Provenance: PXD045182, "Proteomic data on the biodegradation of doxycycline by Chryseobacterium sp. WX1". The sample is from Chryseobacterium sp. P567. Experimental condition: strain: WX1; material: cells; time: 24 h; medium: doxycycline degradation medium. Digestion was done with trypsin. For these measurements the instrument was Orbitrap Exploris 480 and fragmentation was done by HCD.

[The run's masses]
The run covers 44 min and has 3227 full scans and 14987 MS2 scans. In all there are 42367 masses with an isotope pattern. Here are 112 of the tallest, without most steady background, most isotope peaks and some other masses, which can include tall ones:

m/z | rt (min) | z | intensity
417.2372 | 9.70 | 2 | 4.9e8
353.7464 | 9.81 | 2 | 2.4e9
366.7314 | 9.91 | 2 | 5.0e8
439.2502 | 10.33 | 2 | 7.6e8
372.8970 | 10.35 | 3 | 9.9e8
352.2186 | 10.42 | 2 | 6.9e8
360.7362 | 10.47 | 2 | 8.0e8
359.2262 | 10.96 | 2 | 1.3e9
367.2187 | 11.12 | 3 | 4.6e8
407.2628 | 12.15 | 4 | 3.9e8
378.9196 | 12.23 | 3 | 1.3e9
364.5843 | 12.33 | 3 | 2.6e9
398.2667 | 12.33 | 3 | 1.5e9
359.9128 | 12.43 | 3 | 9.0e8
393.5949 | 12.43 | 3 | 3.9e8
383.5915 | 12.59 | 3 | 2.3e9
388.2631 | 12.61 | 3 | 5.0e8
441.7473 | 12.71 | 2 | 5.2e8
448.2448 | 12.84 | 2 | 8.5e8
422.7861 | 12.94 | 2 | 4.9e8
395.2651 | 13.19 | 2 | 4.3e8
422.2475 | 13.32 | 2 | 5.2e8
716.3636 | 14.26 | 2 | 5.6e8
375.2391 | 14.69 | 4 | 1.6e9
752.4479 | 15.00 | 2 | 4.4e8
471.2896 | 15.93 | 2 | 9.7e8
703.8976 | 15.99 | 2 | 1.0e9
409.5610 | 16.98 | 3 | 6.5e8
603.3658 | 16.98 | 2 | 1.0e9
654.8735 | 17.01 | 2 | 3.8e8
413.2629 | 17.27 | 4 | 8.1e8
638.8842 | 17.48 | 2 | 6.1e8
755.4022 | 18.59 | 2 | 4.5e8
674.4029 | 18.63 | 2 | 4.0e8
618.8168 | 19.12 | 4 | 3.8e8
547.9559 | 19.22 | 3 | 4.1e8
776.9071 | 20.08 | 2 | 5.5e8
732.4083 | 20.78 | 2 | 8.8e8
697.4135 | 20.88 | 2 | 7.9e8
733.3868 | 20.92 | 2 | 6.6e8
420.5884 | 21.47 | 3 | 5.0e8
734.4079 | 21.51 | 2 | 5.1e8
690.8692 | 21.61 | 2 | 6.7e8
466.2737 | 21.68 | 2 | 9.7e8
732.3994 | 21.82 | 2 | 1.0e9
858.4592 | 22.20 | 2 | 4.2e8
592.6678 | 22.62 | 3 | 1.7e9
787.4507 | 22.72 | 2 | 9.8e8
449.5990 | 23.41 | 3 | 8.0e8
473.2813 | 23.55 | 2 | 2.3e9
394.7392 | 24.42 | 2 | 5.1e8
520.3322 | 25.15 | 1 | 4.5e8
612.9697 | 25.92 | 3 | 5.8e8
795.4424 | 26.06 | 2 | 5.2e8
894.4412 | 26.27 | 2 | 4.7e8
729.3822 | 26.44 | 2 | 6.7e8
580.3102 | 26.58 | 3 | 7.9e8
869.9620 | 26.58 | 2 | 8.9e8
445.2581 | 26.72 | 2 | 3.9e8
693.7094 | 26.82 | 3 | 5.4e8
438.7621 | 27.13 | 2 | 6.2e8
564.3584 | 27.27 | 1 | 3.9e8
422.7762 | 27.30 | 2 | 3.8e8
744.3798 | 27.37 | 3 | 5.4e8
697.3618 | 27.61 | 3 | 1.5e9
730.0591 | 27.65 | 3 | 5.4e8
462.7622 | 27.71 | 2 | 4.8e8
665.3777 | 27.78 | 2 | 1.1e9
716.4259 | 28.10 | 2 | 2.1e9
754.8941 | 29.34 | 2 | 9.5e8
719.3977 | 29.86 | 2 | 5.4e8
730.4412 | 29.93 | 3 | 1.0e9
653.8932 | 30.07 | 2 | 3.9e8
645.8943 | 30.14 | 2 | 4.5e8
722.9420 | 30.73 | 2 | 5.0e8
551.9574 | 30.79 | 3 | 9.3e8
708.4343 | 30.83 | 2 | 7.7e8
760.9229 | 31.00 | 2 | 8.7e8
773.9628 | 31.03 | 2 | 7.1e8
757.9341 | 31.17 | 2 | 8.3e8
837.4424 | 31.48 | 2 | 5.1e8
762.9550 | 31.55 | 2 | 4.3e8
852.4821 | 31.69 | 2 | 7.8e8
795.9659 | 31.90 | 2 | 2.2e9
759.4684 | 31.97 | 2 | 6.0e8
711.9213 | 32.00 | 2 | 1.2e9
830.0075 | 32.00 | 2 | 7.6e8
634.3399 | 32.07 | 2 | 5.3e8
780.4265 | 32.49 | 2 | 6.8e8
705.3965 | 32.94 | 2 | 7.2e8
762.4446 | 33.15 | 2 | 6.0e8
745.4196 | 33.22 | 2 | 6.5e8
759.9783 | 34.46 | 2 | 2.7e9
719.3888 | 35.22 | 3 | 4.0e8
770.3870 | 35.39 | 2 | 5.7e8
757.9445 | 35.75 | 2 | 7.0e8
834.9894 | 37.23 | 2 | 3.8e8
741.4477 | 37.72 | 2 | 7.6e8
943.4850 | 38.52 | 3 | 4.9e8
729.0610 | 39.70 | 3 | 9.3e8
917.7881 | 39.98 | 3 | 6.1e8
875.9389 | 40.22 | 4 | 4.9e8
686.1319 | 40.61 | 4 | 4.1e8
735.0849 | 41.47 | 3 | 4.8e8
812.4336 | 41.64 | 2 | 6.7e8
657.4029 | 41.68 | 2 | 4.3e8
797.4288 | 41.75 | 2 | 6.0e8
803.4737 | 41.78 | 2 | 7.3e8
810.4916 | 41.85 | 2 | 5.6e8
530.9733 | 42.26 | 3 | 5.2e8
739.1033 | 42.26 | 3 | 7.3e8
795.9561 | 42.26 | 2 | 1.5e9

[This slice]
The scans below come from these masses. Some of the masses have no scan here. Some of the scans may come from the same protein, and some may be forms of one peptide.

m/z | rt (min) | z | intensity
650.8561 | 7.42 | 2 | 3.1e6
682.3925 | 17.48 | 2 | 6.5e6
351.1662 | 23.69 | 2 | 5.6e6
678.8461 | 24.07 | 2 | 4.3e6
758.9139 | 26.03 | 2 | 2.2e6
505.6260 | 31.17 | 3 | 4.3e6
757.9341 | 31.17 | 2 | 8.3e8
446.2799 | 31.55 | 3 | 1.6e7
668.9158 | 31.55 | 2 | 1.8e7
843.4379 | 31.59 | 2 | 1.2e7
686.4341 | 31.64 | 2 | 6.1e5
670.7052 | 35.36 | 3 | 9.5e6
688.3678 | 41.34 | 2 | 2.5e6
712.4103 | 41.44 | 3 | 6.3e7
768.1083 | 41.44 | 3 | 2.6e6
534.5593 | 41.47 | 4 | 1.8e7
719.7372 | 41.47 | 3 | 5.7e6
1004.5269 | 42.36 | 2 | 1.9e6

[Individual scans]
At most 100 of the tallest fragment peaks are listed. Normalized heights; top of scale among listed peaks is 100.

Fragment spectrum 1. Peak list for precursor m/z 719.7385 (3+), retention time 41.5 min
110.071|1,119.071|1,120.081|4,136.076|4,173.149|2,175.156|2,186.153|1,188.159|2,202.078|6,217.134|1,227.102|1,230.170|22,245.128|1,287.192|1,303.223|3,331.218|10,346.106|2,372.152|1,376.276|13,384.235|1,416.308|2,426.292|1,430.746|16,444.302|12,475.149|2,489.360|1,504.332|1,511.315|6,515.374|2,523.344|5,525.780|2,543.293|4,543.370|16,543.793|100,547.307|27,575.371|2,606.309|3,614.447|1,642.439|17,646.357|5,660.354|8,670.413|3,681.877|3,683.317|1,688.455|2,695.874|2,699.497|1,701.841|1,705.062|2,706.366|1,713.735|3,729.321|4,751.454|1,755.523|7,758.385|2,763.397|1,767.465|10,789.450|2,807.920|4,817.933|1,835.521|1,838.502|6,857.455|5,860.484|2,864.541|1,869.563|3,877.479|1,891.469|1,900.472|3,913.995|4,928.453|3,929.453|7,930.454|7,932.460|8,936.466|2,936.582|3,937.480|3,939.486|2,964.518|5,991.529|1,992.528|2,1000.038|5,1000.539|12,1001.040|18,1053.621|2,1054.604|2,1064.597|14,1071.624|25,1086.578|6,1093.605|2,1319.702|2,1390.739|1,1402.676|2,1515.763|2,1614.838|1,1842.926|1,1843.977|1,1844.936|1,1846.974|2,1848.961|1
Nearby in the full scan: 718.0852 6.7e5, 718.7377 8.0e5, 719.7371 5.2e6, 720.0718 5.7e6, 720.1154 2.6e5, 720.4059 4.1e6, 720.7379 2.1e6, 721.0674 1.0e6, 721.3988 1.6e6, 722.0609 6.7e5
Proposed sequence: (tmt)-TIVVINSDPEAPFFK(tmt) + a sodium ion in place of a proton (+21.982 Da) (site open) (prob. 90%)
Interpreted peaks: 120.081 imm F, 217.134 int. PF-CO, 230.170 whole tag, 245.128 int. PF, 303.223 a1, 331.218 b1, 376.276 y1, 384.235 y4++, 416.308 a2, 426.292 b2-H2O, 444.302 b2, 515.374 a3, 523.344 y2, 543.370 b3, 543.793 y7++, 614.447 a4, 642.439 b4, 670.413 y3, 701.841 y10++, 713.735 parent-H2O+++, 755.523 b5, 758.385 y11++, 767.465 y4, 807.920 y12++, 838.502 y5, 857.455 y13++, 869.563 b6, 913.995 y14++, 1053.621 b8-H2O, 1054.604 b8-NH3, 1071.624 b8, 1086.578 y7, 1319.702 b10, 1390.739 b11, 1402.676 y10, 1515.763 y11, 1614.838 y12

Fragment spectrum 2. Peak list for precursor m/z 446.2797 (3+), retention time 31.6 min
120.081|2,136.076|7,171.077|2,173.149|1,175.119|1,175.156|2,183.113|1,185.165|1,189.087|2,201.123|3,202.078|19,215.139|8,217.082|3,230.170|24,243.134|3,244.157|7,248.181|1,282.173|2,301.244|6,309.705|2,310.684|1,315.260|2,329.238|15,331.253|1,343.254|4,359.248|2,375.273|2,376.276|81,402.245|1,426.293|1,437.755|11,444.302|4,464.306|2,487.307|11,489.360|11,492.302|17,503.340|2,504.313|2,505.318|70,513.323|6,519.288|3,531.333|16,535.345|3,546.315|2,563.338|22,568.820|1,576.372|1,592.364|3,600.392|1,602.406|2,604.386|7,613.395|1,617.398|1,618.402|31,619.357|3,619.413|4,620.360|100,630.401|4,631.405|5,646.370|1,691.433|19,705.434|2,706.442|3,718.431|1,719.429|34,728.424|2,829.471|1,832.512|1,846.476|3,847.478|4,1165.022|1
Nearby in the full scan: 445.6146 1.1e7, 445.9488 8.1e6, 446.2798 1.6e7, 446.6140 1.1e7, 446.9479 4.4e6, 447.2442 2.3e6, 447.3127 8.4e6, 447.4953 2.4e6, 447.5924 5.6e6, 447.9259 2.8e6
Proposed sequence: (tmt)-VYAGVLEK(tmt) (prob. 95%)
Interpreted peaks: 136.076 imm Y, 215.139 int. LE-CO, 230.170 whole tag, 243.134 int. LE, 244.157 y2-H2O++, 301.244 a1, 309.705 y3++, 329.238 b1, 359.248 y1-NH3, 376.276 y1, 464.306 a2, 487.307 y2-H2O, 492.302 b2, 505.318 y2, 535.345 a3, 563.338 b3, 592.364 a4, 600.392 y3-H2O, 618.402 y3, 620.360 b4, 691.433 a5, 719.429 b5, 832.512 b6

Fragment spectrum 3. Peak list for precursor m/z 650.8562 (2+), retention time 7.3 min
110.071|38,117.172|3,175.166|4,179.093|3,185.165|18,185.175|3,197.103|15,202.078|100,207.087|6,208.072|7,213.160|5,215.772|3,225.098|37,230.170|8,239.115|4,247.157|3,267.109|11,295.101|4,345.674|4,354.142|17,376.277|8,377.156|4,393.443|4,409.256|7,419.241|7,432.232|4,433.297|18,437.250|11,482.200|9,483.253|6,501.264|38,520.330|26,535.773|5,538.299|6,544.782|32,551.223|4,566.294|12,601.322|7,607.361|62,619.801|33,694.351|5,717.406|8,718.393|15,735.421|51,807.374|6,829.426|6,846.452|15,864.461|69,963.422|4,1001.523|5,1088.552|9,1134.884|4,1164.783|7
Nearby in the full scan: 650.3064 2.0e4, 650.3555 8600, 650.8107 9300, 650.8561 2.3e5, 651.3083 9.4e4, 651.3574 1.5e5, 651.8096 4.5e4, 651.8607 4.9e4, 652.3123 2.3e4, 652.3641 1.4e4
Proposed sequence: VISHEQSSGK(tmt) (prob. 99%)
Interpreted peaks: 110.071 imm H, 185.165 a2, 197.103 int. SH-CO, 207.087 int. SH-H2O, 213.160 b2, 225.098 int. SH, 230.170 whole tag, 239.115 int. HE-CO, 267.109 int. HE, 354.142 int. SHE, 376.277 y1, 409.256 a4, 419.241 b4-H2O, 433.297 y2, 437.250 b4, 482.200 int. SHEQ, 501.264 y7++, 520.330 y3, 535.773 y8-H2O++, 538.299 a5, 544.782 y8++, 566.294 b5, 601.322 y9++, 607.361 y4, 694.351 b6, 717.406 y5-H2O, 718.393 y5-NH3, 735.421 y5, 846.452 y6-H2O, 864.461 y6, 1001.523 y7, 1088.552 y8

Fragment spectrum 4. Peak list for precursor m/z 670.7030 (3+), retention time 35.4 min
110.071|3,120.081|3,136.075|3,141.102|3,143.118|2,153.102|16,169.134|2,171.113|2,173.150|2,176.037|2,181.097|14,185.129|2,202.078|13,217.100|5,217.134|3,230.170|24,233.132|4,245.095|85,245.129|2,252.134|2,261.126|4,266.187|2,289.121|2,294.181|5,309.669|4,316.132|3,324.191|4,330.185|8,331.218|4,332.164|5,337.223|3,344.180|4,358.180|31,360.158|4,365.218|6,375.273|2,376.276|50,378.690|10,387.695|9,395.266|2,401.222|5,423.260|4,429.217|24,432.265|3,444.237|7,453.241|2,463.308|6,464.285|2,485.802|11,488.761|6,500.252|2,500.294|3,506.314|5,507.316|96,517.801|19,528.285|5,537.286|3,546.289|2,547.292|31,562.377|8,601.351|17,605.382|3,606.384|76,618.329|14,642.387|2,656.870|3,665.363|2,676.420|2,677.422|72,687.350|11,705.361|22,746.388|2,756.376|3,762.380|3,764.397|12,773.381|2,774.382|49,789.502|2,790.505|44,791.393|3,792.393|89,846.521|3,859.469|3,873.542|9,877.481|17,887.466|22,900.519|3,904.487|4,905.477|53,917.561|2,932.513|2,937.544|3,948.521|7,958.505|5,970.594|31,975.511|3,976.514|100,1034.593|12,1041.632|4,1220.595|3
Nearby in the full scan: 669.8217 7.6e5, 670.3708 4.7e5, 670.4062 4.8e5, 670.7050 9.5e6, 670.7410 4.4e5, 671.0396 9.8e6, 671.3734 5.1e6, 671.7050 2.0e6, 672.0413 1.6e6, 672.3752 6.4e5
Proposed sequence: (tmt)-TTDASSIAPM(ox)LAVMK(tmt) (prob. 99%)
Interpreted peaks: 143.118 int. AV-CO, 171.113 int. AV, 185.129 int. IA, 217.100 int. PM(ox)-CO, 230.170 whole tag, 233.132 int. M(ox)L-CO, 245.095 int. PM(ox), 261.126 int. M(ox)L, 316.132 int. APM(ox), 331.218 b1, 332.164 int. M(ox)LA, 358.180 int. PM(ox)L, 376.276 y1, 429.217 int. IAPM(ox), 432.265 b2, 485.802 y7-CH4SO++, 507.316 y2, 517.801 y7++, 528.285 int. PM(ox)LAV, 547.292 b3, 601.351 y9-NH3++, 606.384 y3, 618.329 b4, 677.422 y4, 687.350 b5-H2O, 705.361 b5, 764.397 a6, 774.382 b6-H2O, 790.505 y5, 792.393 b6, 873.542 y6-CH4SO, 877.481 a7, 887.466 b7-H2O, 905.477 b7, 937.544 y6, 948.521 a8, 958.505 b8-H2O, 970.594 y7-CH4SO, 976.514 b8, 1034.593 y7, 1041.632 y8-CH4SO, 1220.595 b10

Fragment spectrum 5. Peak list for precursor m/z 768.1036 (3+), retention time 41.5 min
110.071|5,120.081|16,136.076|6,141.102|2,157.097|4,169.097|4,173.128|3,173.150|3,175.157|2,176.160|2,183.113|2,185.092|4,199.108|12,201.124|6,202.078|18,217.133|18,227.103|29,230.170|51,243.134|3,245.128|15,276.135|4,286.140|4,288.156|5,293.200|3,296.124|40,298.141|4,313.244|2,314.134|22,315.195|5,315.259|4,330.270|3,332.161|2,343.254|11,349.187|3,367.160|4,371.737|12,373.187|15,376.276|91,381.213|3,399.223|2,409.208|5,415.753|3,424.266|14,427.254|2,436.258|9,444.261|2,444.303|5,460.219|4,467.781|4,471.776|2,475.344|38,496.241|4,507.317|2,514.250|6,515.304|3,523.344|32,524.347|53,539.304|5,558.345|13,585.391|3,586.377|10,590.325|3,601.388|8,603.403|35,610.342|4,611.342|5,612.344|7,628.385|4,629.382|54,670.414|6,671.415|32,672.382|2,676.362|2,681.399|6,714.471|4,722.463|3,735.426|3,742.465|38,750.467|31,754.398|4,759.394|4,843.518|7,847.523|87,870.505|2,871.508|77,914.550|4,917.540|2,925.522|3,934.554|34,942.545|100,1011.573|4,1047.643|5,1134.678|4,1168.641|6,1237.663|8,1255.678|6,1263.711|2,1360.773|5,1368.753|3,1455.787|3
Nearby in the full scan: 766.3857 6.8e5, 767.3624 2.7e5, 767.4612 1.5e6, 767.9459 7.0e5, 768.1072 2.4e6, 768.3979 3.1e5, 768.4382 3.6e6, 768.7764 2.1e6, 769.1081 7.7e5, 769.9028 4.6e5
Proposed sequence: (tmt)-ITNALEAPESLSPFQVK(tmt) (prob. 99%)
Interpreted peaks: 120.081 imm F, 141.102 int. AP-CO, 157.097 int. SP-CO, 169.097 int. AP, 173.128 int. SL-CO, 183.113 int. SL-H2O, 185.092 int. SP, 199.108 int. PE-CO, 201.124 int. SL, 217.133 int. PF-CO, 227.103 int. PE, 230.170 whole tag, 243.134 int. LE, 245.128 int. PF, 276.135 int. FQ, 288.156 int. SLS, 296.124 int. PES-H2O, 298.141 int. EAP, 314.134 int. PES, 315.259 a1, 332.161 int. SPF, 343.254 b1, 373.187 int. PFQ, 376.276 y1, 415.753 y5-NH3++, 424.266 y5++, 444.303 b2, 460.219 int. SPFQ, 467.781 y6++, 475.344 y2, 514.250 int. PESLS, 558.345 b3, 585.391 y3-H2O, 586.377 y3-NH3, 601.388 a4, 603.403 y3, 629.382 b4, 714.471 a5, 742.465 b5, 750.467 y4, 843.518 a6, 847.523 y5, 871.508 b6, 914.550 a7, 925.522 b7-NH3, 934.554 y6, 942.545 b7, 1047.643 y7, 1134.678 y8, 1168.641 b9, 1237.663 b10-H2O, 1255.678 b10, 1263.711 y9, 1360.773 y10, 1368.753 b11, 1455.787 b12

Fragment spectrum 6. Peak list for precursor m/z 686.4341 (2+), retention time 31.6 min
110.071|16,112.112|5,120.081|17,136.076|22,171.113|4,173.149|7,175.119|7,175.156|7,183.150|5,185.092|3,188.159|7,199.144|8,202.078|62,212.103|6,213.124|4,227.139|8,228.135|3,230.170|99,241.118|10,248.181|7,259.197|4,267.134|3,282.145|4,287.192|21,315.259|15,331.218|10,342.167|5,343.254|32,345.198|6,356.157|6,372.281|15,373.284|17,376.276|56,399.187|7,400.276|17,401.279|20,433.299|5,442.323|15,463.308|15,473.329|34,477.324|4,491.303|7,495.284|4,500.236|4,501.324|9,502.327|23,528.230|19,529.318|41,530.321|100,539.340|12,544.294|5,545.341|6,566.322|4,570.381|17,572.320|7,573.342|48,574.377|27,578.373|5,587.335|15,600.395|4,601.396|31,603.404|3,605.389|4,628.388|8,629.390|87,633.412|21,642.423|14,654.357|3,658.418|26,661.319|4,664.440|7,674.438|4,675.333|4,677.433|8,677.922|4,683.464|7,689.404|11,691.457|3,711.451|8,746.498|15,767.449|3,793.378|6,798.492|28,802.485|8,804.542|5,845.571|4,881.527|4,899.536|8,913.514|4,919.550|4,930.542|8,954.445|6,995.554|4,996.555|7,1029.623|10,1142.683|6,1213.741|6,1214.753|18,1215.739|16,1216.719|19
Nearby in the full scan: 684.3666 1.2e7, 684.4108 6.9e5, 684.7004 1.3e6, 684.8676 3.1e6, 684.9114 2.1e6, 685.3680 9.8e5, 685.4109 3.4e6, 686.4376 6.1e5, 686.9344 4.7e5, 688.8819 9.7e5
Proposed sequence: (tmt)-LVQLDTPK(tmt) (prob. 99%)
Interpreted peaks: 230.170 whole tag, 315.259 a1, 343.254 b1, 376.276 y1, 442.323 b2, 473.329 y2, 570.381 b3, 574.377 y3, 677.433 parent-H2O++, 677.922 parent-NH3++, 683.464 b4, 689.404 y4, 798.492 b5, 802.485 y5, 881.527 b6-H2O, 899.536 b6, 913.514 y6-NH3, 930.542 y6, 1029.623 y7

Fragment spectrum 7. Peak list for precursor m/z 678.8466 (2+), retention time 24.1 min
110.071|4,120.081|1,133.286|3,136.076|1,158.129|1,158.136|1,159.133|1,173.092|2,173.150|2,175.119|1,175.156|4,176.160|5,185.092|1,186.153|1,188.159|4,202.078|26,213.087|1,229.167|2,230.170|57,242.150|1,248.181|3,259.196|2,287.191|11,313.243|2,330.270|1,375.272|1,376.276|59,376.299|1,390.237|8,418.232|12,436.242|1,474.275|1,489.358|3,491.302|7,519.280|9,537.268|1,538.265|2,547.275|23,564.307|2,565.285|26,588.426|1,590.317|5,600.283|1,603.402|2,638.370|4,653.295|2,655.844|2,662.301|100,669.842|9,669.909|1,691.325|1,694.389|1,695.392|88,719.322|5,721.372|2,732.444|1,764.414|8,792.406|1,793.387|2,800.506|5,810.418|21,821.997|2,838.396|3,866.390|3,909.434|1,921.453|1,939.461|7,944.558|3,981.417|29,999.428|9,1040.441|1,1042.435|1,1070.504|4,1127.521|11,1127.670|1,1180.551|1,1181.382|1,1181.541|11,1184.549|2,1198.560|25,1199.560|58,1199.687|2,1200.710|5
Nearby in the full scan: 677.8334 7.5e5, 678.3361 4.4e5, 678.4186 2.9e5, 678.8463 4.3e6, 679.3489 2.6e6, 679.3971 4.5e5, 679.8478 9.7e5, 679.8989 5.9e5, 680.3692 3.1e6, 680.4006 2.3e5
Proposed sequence: (tmt)-GMEN(deam)GFDK(tmt) (prob. 99%)
Interpreted peaks: 120.081 imm F, 230.170 whole tag, 259.196 a1, 287.191 b1, 376.276 y1, 390.237 a2, 418.232 b2, 474.275 y2-NH3, 491.302 y2, 519.280 a3, 547.275 b3, 638.370 y3, 662.301 b4, 669.842 parent-H2O++, 691.325 a5, 695.392 y4, 719.322 b5, 792.406 y5-H2O, 793.387 y5-NH3, 810.418 y5, 838.396 a6, 866.390 b6, 921.453 y6-H2O, 939.461 y6, 981.417 b7, 1070.504 y7

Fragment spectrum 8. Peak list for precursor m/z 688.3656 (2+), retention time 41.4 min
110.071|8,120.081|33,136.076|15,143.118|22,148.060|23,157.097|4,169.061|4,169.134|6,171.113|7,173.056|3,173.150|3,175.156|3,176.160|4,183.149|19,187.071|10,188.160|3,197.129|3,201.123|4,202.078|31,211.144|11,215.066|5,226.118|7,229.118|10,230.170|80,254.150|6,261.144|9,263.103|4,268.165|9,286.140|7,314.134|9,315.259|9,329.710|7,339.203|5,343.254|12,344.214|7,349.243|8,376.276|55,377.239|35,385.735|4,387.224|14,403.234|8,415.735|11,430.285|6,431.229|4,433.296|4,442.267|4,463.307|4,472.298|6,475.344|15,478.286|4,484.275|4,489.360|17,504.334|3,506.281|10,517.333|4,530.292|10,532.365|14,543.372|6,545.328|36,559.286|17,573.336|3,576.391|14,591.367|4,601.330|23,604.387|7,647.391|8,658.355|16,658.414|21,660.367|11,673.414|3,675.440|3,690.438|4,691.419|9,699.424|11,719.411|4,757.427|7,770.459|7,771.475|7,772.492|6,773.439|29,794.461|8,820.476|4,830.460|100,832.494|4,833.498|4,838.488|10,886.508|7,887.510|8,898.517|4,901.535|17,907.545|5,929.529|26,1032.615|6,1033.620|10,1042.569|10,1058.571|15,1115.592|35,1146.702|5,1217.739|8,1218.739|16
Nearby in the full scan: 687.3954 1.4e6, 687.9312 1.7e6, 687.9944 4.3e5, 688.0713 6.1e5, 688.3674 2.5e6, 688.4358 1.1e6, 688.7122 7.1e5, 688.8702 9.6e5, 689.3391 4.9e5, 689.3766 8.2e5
Proposed sequence: unidentified

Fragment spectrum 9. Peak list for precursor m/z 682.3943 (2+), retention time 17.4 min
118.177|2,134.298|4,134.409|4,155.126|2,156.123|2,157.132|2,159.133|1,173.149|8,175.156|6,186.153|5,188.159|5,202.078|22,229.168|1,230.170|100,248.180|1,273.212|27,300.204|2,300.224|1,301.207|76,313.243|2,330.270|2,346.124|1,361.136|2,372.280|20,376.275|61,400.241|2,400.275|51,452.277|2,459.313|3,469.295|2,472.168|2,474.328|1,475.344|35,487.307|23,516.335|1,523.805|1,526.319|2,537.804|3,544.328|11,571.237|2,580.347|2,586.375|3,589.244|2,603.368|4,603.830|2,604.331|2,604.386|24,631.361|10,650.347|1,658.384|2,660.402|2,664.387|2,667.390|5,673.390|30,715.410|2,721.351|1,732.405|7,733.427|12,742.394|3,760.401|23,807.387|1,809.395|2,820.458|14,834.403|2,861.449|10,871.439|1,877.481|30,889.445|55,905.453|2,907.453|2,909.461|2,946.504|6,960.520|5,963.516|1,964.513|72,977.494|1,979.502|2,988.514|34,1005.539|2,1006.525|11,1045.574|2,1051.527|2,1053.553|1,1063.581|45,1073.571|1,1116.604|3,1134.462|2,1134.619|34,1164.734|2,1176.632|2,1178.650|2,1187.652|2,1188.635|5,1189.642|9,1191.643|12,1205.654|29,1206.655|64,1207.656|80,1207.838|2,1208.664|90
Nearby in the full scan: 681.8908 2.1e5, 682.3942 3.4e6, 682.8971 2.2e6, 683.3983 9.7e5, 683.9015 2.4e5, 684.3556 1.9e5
Proposed sequence: (tmt)-AVSGSEEVK(tmt) (prob. 99%)
Interpreted peaks: 230.170 whole tag, 273.212 a1, 301.207 b1, 346.124 int. SEE, 361.136 int. SGSE, 372.280 a2, 376.275 y1, 400.275 b2, 459.313 a3, 469.295 b3-H2O, 475.344 y2, 487.307 b3, 516.335 a4, 526.319 b4-H2O, 544.328 b4, 586.375 y3-H2O, 603.368 a5, 604.386 y3, 631.361 b5, 673.390 parent-H2O++, 732.405 a6, 733.427 y4, 742.394 b6-H2O, 760.401 b6, 820.458 y5, 861.449 a7, 871.439 b7-H2O, 877.481 y6, 889.445 b7, 946.504 y7-H2O, 960.520 a8, 964.513 y7, 988.514 b8, 1045.574 y8-H2O, 1063.581 y8

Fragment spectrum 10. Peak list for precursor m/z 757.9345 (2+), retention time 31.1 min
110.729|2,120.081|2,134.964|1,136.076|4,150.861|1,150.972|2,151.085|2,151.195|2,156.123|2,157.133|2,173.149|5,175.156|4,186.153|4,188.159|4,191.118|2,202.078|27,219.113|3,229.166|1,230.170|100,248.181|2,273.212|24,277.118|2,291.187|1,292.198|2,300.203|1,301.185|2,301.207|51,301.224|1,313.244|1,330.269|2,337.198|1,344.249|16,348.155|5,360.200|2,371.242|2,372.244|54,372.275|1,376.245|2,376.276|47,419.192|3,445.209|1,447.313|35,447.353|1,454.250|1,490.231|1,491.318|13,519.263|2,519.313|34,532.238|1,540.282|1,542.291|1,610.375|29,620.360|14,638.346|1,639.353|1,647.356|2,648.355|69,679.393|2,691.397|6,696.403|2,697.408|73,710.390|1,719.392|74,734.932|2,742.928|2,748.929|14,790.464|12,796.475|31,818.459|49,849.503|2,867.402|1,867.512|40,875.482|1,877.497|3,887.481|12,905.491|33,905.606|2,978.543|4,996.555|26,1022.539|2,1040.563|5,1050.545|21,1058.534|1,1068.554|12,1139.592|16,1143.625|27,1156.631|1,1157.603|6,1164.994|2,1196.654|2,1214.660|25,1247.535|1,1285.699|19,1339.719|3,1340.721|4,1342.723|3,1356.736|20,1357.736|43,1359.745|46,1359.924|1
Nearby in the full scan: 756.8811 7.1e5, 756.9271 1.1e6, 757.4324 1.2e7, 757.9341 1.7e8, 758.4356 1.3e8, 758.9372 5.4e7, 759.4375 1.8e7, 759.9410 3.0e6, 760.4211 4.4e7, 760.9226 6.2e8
Proposed sequence: (tmt)-AAFEAVSYAK(tmt) (prob. 99%)
Interpreted peaks: 120.081 imm F, 136.076 imm Y, 191.118 int. AF-CO, 219.113 int. AF, 230.170 whole tag, 273.212 a1, 277.118 int. FE, 301.207 b1, 344.249 a2, 348.155 int. AFE, 372.244 b2, 376.276 y1, 419.192 int. AFEA, 447.313 y2, 491.318 a3, 519.313 b3, 610.375 y3, 620.360 a4, 648.355 b4, 679.393 y4-H2O, 691.397 a5, 697.408 y4, 719.392 b5, 748.929 parent-H2O++, 790.464 a6, 796.475 y5, 818.459 b6, 849.503 y6-H2O, 867.512 y6, 877.497 a7, 887.481 b7-H2O, 905.491 b7, 978.543 y7-H2O, 996.555 y7, 1040.563 a8, 1050.545 b8-H2O, 1068.554 b8, 1139.592 b9, 1143.625 y8, 1196.654 y9-H2O, 1214.660 y9

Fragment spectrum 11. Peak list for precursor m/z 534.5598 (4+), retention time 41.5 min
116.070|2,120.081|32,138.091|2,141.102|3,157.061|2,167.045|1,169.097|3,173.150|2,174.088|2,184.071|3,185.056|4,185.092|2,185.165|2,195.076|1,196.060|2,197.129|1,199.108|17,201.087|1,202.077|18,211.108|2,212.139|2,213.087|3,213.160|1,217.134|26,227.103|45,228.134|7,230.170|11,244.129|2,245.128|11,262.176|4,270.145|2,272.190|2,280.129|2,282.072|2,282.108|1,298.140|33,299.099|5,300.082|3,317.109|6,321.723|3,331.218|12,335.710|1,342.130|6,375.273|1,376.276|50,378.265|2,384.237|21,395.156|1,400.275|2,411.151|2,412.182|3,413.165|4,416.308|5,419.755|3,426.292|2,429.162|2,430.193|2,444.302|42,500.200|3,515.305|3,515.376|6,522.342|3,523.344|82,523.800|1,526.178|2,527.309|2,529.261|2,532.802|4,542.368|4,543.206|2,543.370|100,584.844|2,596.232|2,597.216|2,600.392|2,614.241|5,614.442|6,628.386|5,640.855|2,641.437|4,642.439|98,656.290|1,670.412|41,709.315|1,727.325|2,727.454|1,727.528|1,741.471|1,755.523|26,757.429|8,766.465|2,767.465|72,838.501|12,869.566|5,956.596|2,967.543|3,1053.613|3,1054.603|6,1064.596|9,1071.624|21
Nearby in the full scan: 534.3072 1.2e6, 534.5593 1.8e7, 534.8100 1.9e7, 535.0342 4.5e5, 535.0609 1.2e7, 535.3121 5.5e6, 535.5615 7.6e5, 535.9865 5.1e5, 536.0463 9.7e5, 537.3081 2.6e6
Compared with scan 1, this peptide measures about 21.98 Da lighter. Recurring here: that scan's b6, b8, y1, y2, y3, y4, y4++ and y5. Shifted by that mass, divided by the ion's charge: that scan's y7 to 1064.596, y7++ to 532.802.
Proposed sequence: (tmt)-TIVVINSDPEAPFFK(tmt) (prob. 99%)
Interpreted peaks: 120.081 imm F, 141.102 int. AP-CO, 169.097 int. AP, 185.092 int. DP-CO, 185.165 int. IV-CO, 199.108 int. PE-CO, 201.087 int. EA, 213.087 int. DP, 213.160 int. IV, 217.134 int. PF-CO, 227.103 int. PE, 228.134 int. IN, 230.170 whole tag, 245.128 int. PF, 262.176 y2++, 280.129 int. PEA-H2O, 298.140 int. PEA, 299.099 int. NSD-H2O, 317.109 int. NSD, 331.218 b1, 335.710 y3++, 342.130 int. DPE, 376.276 y1, 384.237 y4++, 413.165 int. DPEA, 416.308 a2, 419.755 y5++, 426.292 b2-H2O, 429.162 int. SDPE, 430.193 int. INSD, 444.302 b2, 515.376 a3, 523.344 y2, 523.800 y7-H2O++, 532.802 y7++, 543.370 b3, 614.442 a4, 642.439 b4, 670.412 y3, 727.528 a5, 755.523 b5, 767.465 y4, 838.501 y5, 869.566 b6, 956.596 b7, 967.543 y6, 1053.613 b8-H2O, 1054.603 b8-NH3, 1064.596 y7, 1071.624 b8

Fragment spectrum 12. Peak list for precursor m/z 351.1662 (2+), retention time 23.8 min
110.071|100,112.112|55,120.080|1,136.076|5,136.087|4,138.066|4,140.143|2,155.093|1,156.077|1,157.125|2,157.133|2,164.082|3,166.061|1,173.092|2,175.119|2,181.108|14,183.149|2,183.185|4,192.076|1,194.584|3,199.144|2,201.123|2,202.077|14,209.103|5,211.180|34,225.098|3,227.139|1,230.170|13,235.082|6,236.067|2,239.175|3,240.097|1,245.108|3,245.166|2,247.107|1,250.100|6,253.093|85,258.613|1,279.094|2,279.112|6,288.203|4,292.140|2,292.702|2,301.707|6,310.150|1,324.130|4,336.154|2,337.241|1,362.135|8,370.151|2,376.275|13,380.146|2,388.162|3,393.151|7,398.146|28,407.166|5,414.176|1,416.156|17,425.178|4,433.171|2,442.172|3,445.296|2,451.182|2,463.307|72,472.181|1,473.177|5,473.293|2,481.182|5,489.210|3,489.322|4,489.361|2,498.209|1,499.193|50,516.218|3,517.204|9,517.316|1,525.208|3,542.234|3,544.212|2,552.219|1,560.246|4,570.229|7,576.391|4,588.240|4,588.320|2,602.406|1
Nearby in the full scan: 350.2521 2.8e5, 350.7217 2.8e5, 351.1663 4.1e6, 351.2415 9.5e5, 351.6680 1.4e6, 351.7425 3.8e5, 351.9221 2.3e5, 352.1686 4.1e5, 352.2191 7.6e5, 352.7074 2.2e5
Proposed sequence: no confident match

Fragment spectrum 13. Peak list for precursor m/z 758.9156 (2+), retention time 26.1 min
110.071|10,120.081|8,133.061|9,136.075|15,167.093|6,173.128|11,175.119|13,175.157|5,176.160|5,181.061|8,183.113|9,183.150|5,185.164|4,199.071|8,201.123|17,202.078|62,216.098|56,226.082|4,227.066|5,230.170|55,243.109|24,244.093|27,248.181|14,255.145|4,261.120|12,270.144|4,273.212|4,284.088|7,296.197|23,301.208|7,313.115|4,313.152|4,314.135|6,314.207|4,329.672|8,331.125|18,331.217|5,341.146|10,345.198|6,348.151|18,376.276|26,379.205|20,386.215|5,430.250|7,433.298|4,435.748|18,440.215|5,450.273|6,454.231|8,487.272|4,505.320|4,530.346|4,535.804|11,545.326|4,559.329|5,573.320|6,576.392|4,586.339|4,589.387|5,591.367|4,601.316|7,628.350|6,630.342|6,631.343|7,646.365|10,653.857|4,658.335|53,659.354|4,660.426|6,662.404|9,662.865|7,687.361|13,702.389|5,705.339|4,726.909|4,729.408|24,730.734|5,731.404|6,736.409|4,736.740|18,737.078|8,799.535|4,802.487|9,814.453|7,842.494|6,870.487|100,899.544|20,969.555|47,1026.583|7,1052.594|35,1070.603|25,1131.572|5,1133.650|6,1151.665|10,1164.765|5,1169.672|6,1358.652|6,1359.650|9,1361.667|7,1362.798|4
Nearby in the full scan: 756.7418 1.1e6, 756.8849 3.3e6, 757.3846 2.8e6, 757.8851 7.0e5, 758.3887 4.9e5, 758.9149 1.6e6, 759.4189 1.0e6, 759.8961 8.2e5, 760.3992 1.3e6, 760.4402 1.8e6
Proposed sequence: (tmt)-AEGNGVIVTVSQN (prob. 90%)
Interpreted peaks: 133.061 y1, 230.170 whole tag, 243.109 y2-H2O, 244.093 y2-NH3, 261.120 y2, 273.212 a1, 296.197 int. IVT-H2O, 301.208 b1, 314.207 int. IVT, 331.125 y3-NH3, 348.151 y3, 430.250 b2, 487.272 b3, 573.320 a4, 601.316 b4, 630.342 a5, 658.335 b5, 842.494 a7, 870.487 b7, 969.555 b8, 1052.594 b9-H2O, 1070.603 b9, 1151.665 b10-H2O, 1169.672 b10

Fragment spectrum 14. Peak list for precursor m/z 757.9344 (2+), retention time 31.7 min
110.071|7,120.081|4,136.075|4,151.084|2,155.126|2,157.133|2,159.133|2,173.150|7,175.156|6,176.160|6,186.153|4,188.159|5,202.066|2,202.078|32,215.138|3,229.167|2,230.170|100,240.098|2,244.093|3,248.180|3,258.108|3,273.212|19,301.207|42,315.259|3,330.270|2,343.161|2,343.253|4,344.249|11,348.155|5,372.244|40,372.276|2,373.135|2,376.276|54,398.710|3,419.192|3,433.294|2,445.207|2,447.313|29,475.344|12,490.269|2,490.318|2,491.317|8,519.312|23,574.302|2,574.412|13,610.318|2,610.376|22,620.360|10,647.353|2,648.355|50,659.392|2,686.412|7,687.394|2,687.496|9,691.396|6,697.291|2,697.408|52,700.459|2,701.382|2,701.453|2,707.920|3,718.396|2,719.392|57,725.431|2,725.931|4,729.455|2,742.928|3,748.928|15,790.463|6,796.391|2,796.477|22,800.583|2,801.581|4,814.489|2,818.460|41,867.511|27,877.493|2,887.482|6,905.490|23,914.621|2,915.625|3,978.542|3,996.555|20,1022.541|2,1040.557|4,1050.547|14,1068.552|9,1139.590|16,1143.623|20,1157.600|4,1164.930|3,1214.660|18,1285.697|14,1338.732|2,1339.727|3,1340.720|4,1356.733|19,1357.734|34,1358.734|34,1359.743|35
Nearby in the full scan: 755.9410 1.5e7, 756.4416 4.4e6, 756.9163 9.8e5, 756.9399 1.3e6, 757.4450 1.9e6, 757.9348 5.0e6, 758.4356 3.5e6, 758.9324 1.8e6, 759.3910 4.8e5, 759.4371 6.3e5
The same precursor as scan 10. Recurring here: scan 10's y2, y3, y4, y5, y6, y7, y8 and y9.
Proposed sequence: (tmt)-AAFEAVSYAK(tmt) (prob. 99%)
Interpreted peaks: 120.081 imm F, 136.075 imm Y, 230.170 whole tag, 273.212 a1, 301.207 b1, 344.249 a2, 348.155 int. AFE, 372.244 b2, 376.276 y1, 419.192 int. AFEA, 447.313 y2, 490.269 y7-NH3++, 491.317 a3, 519.312 b3, 610.376 y3, 620.360 a4, 648.355 b4, 691.396 a5, 697.408 y4, 701.382 b5-H2O, 719.392 b5, 748.928 parent-H2O++, 790.463 a6, 796.477 y5, 818.460 b6, 867.511 y6, 877.493 a7, 887.482 b7-H2O, 905.490 b7, 978.542 y7-H2O, 996.555 y7, 1040.557 a8, 1050.547 b8-H2O, 1068.552 b8, 1139.590 b9, 1143.623 y8, 1214.660 y9

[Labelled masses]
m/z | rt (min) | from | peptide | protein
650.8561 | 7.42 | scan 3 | VISHEQSSGK(tmt) | Electron transfer flavoprotein subunit alpha/FixB family protein (A0A1Z3W113)
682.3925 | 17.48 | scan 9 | (tmt)-AVSGSEEVK(tmt) | Electron transfer flavoprotein subunit alpha/FixB family protein (A0A1Z3W113)
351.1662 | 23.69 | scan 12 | unknown | -
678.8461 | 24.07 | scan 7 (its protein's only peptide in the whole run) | (tmt)-GMEN(deam)GFDK(tmt) | ABC transporter permease (A0A5R9PML6) (rests on one peptide)
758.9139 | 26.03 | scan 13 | (tmt)-AEGNGVIVTVSQN | Electron transfer flavoprotein subunit alpha/FixB family protein (A0A1Z3W113)
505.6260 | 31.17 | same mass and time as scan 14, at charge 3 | (tmt)-AAFEAVSYAK(tmt) | Electron transfer flavoprotein subunit alpha/FixB family protein (A0A1Z3W113)
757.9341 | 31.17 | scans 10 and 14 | (tmt)-AAFEAVSYAK(tmt) | Electron transfer flavoprotein subunit alpha/FixB family protein (A0A1Z3W113)
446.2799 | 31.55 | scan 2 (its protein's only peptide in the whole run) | (tmt)-VYAGVLEK(tmt) | Long-chain fatty acid--CoA ligase (A0A411DJ28) (rests on one peptide)
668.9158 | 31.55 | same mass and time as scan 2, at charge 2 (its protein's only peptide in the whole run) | (tmt)-VYAGVLEK(tmt) | Long-chain fatty acid--CoA ligase (A0A411DJ28) (rests on one peptide)
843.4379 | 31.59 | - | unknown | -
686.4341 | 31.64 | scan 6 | (tmt)-LVQLDTPK(tmt) | folP
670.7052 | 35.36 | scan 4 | (tmt)-TTDASSIAPM(ox)LAVMK(tmt) | Electron transfer flavoprotein subunit alpha/FixB family protein (A0A1Z3W113)
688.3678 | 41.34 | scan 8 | unknown | -
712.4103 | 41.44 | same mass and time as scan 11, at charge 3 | (tmt)-TIVVINSDPEAPFFK(tmt) | a variant or close relative of Electron transfer flavoprotein subunit alpha/FixB family protein (A0A1Z3W113)
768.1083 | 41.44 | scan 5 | (tmt)-ITNALEAPESLSPFQVK(tmt) | Electron transfer flavoprotein subunit alpha/FixB family protein (A0A1Z3W113)
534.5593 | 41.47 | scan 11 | (tmt)-TIVVINSDPEAPFFK(tmt) | a variant or close relative of Electron transfer flavoprotein subunit alpha/FixB family protein (A0A1Z3W113)
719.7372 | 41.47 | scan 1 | (tmt)-TIVVINSDPEAPFFK(tmt) with a sodium ion in place of a proton (+21.982 Da); the site is not settled | a variant or close relative of Electron transfer flavoprotein subunit alpha/FixB family protein (A0A1Z3W113)
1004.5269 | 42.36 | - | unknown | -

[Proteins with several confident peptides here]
- Scans 1, 3, 4, 5, 9, 10, 11, 13 and 14: 7 peptides of Electron transfer flavoprotein subunit alpha/FixB family protein (EG352_04240, A0A1Z3W113, Chryseobacterium indologenes) or of its close relatives.